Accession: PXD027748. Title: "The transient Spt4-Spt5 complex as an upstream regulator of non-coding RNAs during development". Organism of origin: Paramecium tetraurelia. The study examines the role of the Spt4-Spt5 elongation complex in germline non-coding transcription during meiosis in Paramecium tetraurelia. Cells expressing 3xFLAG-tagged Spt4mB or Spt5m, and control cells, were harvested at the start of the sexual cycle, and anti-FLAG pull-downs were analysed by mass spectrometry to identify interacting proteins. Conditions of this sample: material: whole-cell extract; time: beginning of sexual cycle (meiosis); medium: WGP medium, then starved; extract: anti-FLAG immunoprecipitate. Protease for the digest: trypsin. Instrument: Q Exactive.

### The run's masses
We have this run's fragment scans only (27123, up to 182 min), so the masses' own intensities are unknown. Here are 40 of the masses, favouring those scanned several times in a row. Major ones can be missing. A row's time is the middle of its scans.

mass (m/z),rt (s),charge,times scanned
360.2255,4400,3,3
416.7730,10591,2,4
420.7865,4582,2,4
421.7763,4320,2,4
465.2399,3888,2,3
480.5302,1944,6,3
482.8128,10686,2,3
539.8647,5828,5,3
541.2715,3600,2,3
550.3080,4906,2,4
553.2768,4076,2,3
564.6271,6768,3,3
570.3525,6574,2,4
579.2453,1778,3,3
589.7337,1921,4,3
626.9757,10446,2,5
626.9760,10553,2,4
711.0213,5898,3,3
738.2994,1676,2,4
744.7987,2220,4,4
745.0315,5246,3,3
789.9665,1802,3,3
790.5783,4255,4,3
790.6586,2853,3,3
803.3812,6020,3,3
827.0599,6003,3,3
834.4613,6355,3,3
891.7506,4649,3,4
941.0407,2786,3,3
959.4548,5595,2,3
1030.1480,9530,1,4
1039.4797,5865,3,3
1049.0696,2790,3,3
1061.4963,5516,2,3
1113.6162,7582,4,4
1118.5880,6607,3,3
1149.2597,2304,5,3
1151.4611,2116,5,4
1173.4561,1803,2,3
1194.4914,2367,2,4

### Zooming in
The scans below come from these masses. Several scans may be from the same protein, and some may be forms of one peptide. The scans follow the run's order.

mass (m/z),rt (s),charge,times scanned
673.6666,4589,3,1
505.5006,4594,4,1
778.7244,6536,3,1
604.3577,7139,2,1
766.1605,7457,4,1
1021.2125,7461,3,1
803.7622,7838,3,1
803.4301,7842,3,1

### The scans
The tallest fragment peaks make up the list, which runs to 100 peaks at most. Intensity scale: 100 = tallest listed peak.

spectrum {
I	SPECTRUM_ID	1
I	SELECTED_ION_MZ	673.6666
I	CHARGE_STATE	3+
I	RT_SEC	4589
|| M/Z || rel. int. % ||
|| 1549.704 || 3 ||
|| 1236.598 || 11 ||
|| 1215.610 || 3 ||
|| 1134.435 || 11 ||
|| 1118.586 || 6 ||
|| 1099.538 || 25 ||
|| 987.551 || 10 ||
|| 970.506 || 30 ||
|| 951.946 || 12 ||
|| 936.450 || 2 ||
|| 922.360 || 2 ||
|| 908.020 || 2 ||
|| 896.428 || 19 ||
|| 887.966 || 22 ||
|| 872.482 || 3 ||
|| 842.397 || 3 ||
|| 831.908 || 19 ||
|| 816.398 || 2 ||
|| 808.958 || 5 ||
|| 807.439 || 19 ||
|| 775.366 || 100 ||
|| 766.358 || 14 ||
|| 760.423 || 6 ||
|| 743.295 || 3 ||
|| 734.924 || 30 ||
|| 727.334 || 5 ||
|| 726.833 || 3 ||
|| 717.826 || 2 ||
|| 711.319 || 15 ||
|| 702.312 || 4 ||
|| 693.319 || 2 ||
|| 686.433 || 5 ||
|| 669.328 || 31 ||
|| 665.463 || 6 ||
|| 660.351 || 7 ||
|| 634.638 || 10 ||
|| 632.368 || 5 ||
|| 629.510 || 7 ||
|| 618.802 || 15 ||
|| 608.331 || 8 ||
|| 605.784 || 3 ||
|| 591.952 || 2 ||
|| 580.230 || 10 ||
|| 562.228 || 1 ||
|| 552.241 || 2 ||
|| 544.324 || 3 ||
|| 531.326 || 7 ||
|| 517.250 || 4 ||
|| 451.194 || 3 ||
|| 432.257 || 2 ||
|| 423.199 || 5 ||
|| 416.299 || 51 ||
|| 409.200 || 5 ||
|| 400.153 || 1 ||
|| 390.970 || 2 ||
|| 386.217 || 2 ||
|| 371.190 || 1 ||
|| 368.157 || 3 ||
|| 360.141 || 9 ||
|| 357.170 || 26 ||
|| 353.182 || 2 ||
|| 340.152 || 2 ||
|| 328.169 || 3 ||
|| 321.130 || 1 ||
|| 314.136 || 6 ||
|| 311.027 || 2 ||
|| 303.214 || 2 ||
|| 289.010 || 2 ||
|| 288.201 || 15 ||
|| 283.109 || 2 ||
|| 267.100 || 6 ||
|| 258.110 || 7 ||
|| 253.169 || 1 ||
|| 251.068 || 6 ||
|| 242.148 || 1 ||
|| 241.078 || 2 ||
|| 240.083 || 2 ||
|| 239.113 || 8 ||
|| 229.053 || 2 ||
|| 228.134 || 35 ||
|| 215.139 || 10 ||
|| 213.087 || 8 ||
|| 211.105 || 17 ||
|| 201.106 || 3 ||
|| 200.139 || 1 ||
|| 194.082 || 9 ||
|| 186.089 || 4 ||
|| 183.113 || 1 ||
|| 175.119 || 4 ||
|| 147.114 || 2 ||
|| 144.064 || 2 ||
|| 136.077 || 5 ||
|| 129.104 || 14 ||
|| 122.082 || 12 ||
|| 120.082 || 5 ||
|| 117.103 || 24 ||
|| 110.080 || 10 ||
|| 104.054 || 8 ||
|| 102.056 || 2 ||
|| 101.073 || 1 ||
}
Peptide: VQELPDTHEYFEDLRK, 0.99
Protein: 60S acidic ribosomal protein P0 (GSPATT00013124001, A0D3L9)
What each peak is: 147.114 [y1] | 303.214 [y2] | 416.299 [y3] | 531.326 [y4] | 807.439 [y6] | 970.506 [y7] | 1099.538 [y8] | 1236.598 [y9] | 618.802 [y9^2] | 669.328 [y10^2] | 726.833 [y11^2] | 1549.704 [y12] | 775.366 [y12^2] | 831.908 [y13^2] | 896.428 [y14^2] | 228.134 [b2] | 357.170 [b3] | 717.826 [y11-18^2] | 951.946 [y15-17^2] | 211.105 [b2-17] | 340.152 [b3-17] | 766.358 [b7-17] | 200.139 [a2] | 213.087 [int. PD] | 239.113 [int. TH] | 258.110 [int. QE] | 314.136 [int. PDT] | 353.182 [int. QEL-18] | 368.157 [int. THE] | 371.190 [int. QEL] | 451.194 [int. PDTH] | 743.295 [int. PDTHEY] | 102.056 [imm. E] | 120.082 [imm. F] | 136.077 [imm. Y]

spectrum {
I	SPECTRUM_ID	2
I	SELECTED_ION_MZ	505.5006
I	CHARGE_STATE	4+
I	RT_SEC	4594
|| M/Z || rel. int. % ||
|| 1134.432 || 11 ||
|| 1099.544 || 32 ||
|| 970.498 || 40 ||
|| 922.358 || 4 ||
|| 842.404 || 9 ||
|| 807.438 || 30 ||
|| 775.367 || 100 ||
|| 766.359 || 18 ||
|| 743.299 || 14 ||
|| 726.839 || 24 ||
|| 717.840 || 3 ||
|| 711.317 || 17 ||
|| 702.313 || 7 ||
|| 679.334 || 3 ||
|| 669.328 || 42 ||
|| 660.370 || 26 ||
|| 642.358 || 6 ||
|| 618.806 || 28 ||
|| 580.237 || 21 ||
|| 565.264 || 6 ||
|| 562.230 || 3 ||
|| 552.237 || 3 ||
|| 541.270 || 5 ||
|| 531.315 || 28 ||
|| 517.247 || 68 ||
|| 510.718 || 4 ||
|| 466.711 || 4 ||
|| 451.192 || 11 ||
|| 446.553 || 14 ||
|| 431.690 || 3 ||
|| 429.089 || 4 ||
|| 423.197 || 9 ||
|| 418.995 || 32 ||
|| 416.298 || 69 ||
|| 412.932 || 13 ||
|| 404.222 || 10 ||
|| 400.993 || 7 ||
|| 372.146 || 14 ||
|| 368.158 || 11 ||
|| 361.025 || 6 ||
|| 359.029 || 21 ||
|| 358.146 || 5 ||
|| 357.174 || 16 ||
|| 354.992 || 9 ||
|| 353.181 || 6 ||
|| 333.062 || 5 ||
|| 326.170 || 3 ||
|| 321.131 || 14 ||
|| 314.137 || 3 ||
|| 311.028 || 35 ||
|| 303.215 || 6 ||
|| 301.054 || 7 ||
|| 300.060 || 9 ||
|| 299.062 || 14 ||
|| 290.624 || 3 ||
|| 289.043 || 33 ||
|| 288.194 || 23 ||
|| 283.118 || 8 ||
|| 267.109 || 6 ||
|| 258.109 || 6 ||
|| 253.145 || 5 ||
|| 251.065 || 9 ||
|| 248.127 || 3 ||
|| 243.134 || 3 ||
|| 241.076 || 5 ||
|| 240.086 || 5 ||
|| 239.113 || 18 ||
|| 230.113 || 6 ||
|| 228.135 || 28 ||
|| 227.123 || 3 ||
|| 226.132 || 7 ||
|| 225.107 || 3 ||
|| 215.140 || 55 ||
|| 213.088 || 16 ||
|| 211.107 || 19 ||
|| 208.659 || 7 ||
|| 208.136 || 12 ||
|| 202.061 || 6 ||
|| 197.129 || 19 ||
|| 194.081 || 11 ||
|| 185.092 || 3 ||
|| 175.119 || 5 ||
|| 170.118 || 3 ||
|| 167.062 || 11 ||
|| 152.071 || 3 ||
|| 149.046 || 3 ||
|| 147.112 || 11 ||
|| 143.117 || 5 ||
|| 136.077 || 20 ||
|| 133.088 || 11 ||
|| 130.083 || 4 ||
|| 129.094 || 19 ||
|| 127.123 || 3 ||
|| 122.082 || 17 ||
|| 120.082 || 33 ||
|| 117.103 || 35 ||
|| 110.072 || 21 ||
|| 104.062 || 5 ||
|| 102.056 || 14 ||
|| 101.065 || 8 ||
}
Same neutral mass as scan 1, at another charge and at about the same time. Recurring here: that scan's y4, y6, y7, y8, y9^2, y10^2, y11^2 and y12^2.
Peptide: VQELPDTHEYFEDLRK, 0.99
Protein: 60S acidic ribosomal protein P0 (GSPATT00013124001, A0D3L9)
What each peak is: 147.112 [y1] | 303.215 [y2] | 416.298 [y3] | 531.315 [y4] | 660.370 [y5] | 807.438 [y6] | 404.222 [y6^2] | 970.498 [y7] | 1099.544 [y8] | 618.806 [y9^2] | 669.328 [y10^2] | 446.553 [y10^3] | 726.839 [y11^2] | 775.367 [y12^2] | 517.247 [y12^3] | 228.135 [b2] | 357.174 [b3] | 642.358 [y5-18] | 541.270 [y8-18^2] | 717.840 [y11-18^2] | 211.107 [b2-17] | 766.359 [b7-17] | 185.092 [int. PD-28] | 213.088 [int. PD] | 215.140 [int. EL-28] | 230.113 [int. QE-28] | 239.113 [int. TH] | 243.134 [int. EL] | 258.109 [int. QE] | 267.109 [int. HE] | 314.137 [int. PDT] | 326.170 [int. LPD] | 368.158 [int. THE] | 451.192 [int. PDTH] | 580.237 [int. PDTHE] | 743.299 [int. PDTHEY] | 102.056 [imm. E] | 110.072 [imm. H] | 120.082 [imm. F] | 136.077 [imm. Y]

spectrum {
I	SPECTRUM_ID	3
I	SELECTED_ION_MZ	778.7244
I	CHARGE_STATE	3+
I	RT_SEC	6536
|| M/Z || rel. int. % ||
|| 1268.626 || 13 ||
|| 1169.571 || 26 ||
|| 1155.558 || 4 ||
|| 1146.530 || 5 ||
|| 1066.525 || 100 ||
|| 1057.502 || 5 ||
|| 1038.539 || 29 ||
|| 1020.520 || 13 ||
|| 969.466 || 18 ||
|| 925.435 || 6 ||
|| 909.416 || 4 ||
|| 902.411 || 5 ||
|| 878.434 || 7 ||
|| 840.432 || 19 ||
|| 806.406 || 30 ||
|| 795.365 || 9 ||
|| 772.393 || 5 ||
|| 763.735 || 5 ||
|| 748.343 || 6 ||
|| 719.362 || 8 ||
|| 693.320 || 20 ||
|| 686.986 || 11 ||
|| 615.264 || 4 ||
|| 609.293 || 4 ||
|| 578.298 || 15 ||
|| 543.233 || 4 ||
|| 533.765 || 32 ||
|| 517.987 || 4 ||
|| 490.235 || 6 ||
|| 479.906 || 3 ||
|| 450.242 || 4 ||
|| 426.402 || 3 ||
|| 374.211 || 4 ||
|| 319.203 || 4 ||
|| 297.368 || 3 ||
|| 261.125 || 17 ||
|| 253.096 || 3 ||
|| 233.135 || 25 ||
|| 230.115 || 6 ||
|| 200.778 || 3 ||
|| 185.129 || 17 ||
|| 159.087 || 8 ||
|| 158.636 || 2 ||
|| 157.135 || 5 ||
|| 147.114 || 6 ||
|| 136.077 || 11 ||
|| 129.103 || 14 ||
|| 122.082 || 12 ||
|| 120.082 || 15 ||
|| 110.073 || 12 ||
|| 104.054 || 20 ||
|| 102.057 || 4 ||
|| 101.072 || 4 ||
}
Peptide: IAIFGNHSPTMVPYIDQMTAK, 0.99
Protein: Malate dehydrogenase (GSPATT00018198001, A0DLG4)
What each peak is: 147.114 [y1] | 319.203 [y3] | 450.242 [y4] | 578.298 [y5] | 693.320 [y6] | 806.406 [y7] | 969.466 [y8] | 1066.525 [y9] | 533.765 [y9^2] | 185.129 [b2] | 840.432 [b8] | 1038.539 [b10] | 1169.571 [b11] | 1268.626 [b12] | 129.103 [y1-18] | 1020.520 [b10-18] | 157.135 [a2] | 261.125 [int. PY] | 101.072 [imm. Q] | 104.054 [imm. M] | 110.073 [imm. H] | 120.082 [imm. F] | 136.077 [imm. Y]

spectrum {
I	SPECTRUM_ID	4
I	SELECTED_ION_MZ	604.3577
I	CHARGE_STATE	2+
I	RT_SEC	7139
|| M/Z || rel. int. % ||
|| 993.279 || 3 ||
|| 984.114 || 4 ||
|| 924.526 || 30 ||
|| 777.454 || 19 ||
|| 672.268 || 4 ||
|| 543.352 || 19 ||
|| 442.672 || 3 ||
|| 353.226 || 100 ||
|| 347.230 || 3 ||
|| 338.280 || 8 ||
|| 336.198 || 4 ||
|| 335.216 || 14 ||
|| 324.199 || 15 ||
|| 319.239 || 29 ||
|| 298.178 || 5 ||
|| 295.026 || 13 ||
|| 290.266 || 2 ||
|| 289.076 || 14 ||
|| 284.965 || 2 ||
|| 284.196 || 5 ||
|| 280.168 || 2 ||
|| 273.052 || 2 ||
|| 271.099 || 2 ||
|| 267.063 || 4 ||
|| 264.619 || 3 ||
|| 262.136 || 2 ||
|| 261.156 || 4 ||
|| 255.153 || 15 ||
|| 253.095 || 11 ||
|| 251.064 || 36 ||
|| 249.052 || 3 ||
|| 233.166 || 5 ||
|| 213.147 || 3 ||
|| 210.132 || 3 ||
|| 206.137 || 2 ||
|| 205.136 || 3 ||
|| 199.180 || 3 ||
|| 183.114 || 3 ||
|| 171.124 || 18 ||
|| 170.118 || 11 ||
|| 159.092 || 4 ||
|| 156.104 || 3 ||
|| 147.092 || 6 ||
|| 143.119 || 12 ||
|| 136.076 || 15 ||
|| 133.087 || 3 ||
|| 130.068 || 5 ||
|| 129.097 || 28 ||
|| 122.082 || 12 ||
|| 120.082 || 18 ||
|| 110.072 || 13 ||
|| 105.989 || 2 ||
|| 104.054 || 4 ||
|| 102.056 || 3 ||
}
Peptide: GLIFSFPVTVK, 0.55; none of these, 0.45
Protein: Malate dehydrogenase (GSPATT00018198001, A0DLG4), if the peptide is right
What each peak is: 347.230 [y3] | 543.352 [y5] | 777.454 [y7] | 924.526 [y8] | 284.196 [b3] | 143.119 [a2] | 120.082 [imm. F]

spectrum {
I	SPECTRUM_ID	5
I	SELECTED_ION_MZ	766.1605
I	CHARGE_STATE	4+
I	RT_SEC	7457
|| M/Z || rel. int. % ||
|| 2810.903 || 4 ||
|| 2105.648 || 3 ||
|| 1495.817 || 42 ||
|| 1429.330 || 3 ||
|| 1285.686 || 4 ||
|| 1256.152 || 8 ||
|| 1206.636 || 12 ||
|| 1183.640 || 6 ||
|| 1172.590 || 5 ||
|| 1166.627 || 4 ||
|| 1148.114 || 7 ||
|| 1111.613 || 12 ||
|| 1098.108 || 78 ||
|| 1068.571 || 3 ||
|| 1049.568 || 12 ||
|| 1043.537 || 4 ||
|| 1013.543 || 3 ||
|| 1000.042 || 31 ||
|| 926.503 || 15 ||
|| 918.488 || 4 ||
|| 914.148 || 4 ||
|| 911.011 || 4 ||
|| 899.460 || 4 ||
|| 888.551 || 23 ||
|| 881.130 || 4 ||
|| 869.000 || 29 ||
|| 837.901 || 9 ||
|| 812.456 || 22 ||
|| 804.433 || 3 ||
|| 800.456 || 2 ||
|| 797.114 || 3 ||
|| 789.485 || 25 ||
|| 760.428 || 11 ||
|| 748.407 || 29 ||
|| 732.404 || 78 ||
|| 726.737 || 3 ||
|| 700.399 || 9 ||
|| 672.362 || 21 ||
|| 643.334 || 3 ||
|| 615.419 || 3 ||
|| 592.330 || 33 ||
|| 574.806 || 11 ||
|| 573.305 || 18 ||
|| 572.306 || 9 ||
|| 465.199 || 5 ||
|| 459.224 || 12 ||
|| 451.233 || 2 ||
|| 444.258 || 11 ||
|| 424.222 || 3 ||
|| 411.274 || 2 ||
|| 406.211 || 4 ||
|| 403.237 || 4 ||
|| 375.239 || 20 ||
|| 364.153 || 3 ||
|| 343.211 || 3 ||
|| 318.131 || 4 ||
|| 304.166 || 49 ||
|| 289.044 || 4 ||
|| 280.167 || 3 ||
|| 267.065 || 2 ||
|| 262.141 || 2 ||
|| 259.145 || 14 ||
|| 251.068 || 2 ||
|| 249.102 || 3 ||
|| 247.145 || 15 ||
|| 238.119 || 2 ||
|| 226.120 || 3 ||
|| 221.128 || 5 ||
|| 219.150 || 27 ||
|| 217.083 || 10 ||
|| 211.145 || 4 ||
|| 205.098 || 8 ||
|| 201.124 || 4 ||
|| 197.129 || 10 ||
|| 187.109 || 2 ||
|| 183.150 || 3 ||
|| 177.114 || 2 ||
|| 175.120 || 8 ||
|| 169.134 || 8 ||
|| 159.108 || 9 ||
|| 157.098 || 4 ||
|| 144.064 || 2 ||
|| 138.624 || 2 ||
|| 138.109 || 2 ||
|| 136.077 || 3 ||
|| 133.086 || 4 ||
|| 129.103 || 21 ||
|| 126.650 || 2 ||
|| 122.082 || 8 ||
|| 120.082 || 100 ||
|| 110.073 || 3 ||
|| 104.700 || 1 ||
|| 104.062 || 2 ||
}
Peptide: VGFVFTDTPVFDLKPIIEENKVETPAR, 0.99
Protein: 60S acidic ribosomal protein P0 (GSPATT00013124001, A0D3L9)
What each peak is: 175.120 [y1] | 343.211 [y3] | 444.258 [y4] | 573.305 [y5] | 672.362 [y6] | 800.456 [y7] | 1043.537 [y9] | 1172.590 [y10] | 1285.686 [y11] | 643.334 [y11^2] | 1495.817 [y13] | 748.407 [y13^2] | 812.456 [y14^2] | 869.000 [y15^2] | 926.503 [y16^2] | 1000.042 [y17^2] | 1049.568 [y18^2] | 1098.108 [y19^2] | 732.404 [y19^3] | 804.433 [y21^3] | 157.098 [b2] | 304.166 [b3] | 403.237 [b4] | 129.103 [a2] | 375.239 [a4] | 169.134 [int. PV-28] | 183.150 [int. PI-28] | 197.129 [int. PV] | 205.098 [int. GF] | 211.145 [int. PI] | 217.083 [int. TD] | 219.150 [int. FV-28] | 247.145 [int. FV] | 318.131 [int. TDT] | 364.153 [int. FTD] | 451.233 [int. GFVF] | 459.224 [int. PVFD] | 465.199 [int. FTDT] | 572.306 [int. PVFDL] | 700.399 [int. PVFDLK] | 120.082 [imm. F]

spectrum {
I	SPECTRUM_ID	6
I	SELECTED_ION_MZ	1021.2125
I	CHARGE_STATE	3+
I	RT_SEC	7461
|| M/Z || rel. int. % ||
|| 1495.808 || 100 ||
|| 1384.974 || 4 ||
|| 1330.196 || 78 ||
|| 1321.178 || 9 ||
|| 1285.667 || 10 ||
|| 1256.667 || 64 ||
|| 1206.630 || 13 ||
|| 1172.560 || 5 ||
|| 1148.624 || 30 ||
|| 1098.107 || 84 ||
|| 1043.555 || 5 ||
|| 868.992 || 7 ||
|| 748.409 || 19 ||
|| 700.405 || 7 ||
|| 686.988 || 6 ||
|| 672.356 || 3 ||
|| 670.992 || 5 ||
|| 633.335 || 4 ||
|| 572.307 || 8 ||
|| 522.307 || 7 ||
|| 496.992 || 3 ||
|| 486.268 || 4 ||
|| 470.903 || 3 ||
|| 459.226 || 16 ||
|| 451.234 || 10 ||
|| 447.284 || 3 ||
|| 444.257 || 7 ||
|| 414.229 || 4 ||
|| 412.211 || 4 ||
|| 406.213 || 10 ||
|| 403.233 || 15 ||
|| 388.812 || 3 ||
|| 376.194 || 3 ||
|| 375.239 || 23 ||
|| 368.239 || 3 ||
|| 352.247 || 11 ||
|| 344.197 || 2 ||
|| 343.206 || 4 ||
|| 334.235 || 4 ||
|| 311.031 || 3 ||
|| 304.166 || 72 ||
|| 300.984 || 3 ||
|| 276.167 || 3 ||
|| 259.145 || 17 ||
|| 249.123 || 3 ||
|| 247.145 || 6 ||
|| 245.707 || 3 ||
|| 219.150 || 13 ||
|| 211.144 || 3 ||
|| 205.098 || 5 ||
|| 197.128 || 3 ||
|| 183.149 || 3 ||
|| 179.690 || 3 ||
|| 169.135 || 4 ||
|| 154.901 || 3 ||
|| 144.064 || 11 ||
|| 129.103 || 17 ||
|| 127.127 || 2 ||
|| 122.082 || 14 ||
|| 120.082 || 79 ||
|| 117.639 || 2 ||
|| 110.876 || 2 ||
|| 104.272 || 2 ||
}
The same neutral mass as scan 5, in a different charge state and at about the same time. Shared peaks include scan 5's y4, y6, y9, y11, y13, y13^2, y15^2 and y19^2.
Peptide: VGFVFTDTPVFDLKPIIEENKVETPAR, 0.90
Protein: 60S acidic ribosomal protein P0 (GSPATT00013124001, A0D3L9)
What each peak is: 343.206 [y3] | 444.257 [y4] | 672.356 [y6] | 1043.555 [y9] | 1285.667 [y11] | 1495.808 [y13] | 748.409 [y13^2] | 868.992 [y15^2] | 1098.107 [y19^2] | 1148.624 [y20^2] | 1256.667 [y22^2] | 1330.196 [y23^2] | 304.166 [b3] | 403.233 [b4] | 1321.178 [y23-18^2] | 633.335 [b6-18] | 129.103 [a2] | 276.167 [a3] | 375.239 [a4] | 169.135 [int. PV-28] | 183.149 [int. PI-28] | 197.128 [int. PV] | 205.098 [int. GF] | 211.144 [int. PI] | 219.150 [int. FV-28] | 247.145 [int. FV] | 249.123 [int. FT] | 344.197 [int. PVF] | 451.234 [int. GFVF] | 459.226 [int. PVFD] | 572.307 [int. PVFDL] | 700.405 [int. PVFDLK] | 120.082 [imm. F]

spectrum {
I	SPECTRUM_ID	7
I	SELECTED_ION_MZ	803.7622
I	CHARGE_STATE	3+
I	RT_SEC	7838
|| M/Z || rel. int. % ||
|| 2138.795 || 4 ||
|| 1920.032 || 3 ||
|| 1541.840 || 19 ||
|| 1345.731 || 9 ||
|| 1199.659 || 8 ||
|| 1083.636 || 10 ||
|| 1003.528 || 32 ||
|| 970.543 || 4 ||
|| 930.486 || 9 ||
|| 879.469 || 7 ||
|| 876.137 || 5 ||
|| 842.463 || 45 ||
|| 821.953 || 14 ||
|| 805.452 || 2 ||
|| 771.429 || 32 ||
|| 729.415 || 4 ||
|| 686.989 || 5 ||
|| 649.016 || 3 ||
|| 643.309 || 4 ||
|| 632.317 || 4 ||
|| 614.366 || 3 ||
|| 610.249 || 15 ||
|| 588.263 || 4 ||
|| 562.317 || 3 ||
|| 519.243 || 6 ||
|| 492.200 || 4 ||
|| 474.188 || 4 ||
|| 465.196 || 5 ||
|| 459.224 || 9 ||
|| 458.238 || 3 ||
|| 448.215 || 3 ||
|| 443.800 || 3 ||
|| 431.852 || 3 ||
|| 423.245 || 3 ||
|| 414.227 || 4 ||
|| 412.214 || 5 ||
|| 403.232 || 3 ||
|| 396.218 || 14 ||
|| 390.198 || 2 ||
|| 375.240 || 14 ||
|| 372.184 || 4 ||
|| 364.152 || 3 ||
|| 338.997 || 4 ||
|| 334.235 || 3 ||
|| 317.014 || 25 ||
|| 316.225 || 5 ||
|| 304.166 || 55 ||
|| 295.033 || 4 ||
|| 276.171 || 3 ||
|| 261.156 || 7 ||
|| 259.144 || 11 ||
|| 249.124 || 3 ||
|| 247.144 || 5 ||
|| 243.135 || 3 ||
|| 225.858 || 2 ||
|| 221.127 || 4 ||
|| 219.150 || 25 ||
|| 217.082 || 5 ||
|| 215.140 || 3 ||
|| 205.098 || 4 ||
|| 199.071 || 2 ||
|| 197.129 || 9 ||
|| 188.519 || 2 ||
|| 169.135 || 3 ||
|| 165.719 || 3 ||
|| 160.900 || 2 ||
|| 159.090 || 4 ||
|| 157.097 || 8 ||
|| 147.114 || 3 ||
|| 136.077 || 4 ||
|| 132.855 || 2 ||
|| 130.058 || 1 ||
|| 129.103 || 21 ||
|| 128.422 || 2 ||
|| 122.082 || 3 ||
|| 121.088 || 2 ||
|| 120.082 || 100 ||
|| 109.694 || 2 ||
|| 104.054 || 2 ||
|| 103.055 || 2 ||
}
Peptide: VGFVFTDTPVFDLKPIIEENK via the M+1 peak, 0.99
Protein: 60S acidic ribosomal protein P0 (GSPATT00013124001, A0D3L9)
What each peak is: 147.114 [y1] | 261.156 [y2] | 390.198 [y3] | 519.243 [y4] | 632.317 [y5] | 842.463 [y7] | 970.543 [y8] | 1083.636 [y9] | 1345.731 [y11] | 1541.840 [y13] | 771.429 [y13^2] | 821.953 [y14^2] | 879.469 [y15^2] | 1003.528 [y17^2] | 157.097 [b2] | 304.166 [b3] | 403.232 [b4] | 372.184 [y3-18] | 129.103 [a2] | 276.171 [a3] | 375.240 [a4] | 169.135 [int. PV-28] | 197.129 [int. PV] | 199.071 [int. TD-18] | 205.098 [int. GF] | 215.140 [int. IE-28] | 217.082 [int. TD] | 219.150 [int. FV-28] | 221.127 [int. FT-28] | 243.135 [int. IE] | 247.144 [int. FV] | 249.124 [int. FT] | 459.224 [int. PVFD] | 465.196 [int. FTDT] | 120.082 [imm. F]

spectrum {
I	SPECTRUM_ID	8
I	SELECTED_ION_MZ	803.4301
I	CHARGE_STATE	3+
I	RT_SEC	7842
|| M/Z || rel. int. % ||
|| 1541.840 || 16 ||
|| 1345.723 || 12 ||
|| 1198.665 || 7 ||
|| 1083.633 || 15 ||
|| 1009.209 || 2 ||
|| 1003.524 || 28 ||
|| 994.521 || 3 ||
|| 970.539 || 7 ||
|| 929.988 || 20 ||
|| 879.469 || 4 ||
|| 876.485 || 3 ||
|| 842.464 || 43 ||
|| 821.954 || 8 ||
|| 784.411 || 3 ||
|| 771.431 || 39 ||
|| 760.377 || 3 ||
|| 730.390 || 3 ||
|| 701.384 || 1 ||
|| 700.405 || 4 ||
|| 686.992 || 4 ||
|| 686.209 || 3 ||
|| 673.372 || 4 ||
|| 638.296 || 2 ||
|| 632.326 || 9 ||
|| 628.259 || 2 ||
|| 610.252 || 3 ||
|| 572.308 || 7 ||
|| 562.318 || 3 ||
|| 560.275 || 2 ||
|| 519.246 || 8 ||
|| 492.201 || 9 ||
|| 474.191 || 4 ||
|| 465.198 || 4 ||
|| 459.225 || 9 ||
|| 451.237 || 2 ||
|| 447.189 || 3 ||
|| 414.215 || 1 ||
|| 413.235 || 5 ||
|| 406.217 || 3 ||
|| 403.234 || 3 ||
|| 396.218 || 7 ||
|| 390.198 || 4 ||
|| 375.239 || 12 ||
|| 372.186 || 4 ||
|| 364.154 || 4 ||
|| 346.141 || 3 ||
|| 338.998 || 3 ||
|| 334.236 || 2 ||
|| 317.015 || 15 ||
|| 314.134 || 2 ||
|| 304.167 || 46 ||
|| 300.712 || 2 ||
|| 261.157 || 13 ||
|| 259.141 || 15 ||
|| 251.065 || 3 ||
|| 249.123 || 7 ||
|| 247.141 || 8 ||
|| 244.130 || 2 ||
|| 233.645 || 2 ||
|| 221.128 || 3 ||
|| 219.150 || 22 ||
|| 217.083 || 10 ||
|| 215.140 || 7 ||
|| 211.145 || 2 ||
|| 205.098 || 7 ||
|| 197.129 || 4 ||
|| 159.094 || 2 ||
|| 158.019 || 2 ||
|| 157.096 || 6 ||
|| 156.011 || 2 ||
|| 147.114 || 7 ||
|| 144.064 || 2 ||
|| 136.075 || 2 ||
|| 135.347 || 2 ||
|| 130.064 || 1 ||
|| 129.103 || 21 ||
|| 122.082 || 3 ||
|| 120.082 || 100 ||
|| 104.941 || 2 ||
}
Against scan 5, the neutral mass is about 653.34 Da lighter. The peaks in common include scan 5's b2, b3 and b4. Moved by the same mass: scan 5's y7 to 147.114 (y1 here), y9 to 390.198 (y3 here), y10 to 519.246 (y4 here), y11 to 632.326 (y5 here), y13 to 842.464 (y7 here).
Peptide: VGFVFTDTPVFDLKPIIEENK, 0.99
Protein: 60S acidic ribosomal protein P0 (GSPATT00013124001, A0D3L9)
What each peak is: 147.114 [y1] | 261.157 [y2] | 390.198 [y3] | 519.246 [y4] | 632.326 [y5] | 842.464 [y7] | 970.539 [y8] | 1083.633 [y9] | 1198.665 [y10] | 1345.723 [y11] | 673.372 [y11^2] | 1541.840 [y13] | 771.431 [y13^2] | 821.954 [y14^2] | 879.469 [y15^2] | 929.988 [y16^2] | 1003.524 [y17^2] | 157.096 [b2] | 304.167 [b3] | 403.234 [b4] | 244.130 [y2-17] | 372.186 [y3-18] | 994.521 [y17-18^2] | 129.103 [a2] | 375.239 [a4] | 197.129 [int. PV] | 205.098 [int. GF] | 211.145 [int. PI] | 217.083 [int. TD] | 219.150 [int. FV-28] | 221.128 [int. FT-28] | 247.141 [int. FV] | 249.123 [int. FT] | 314.134 [int. DTP] | 451.237 [int. GFVF] | 459.225 [int. PVFD] | 465.198 [int. FTDT] | 572.308 [int. PVFDL] | 700.405 [int. PVFDLK] | 120.082 [imm. F]

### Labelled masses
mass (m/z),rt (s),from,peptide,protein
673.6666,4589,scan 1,VQELPDTHEYFEDLRK,60S acidic ribosomal protein P0 (A0D3L9)
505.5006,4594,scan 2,VQELPDTHEYFEDLRK,60S acidic ribosomal protein P0 (A0D3L9)
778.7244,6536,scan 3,IAIFGNHSPTMVPYIDQMTAK,Malate dehydrogenase (A0DLG4)
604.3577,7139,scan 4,GLIFSFPVTVK (uncertain),"Malate dehydrogenase (A0DLG4), if the peptide is right"
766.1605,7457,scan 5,VGFVFTDTPVFDLKPIIEENKVETPAR,60S acidic ribosomal protein P0 (A0D3L9)
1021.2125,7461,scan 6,VGFVFTDTPVFDLKPIIEENKVETPAR,60S acidic ribosomal protein P0 (A0D3L9)
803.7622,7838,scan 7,VGFVFTDTPVFDLKPIIEENK via the M+1 peak,60S acidic ribosomal protein P0 (A0D3L9)
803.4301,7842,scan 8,VGFVFTDTPVFDLKPIIEENK,60S acidic ribosomal protein P0 (A0D3L9)

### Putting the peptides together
- Scans 1, 2, 5, 6, 7 and 8: 3 peptides of 60S acidic ribosomal protein P0 (GSPATT00013124001, A0D3L9). These scans cover residues 71-86 and 105-131 of its 278 residues.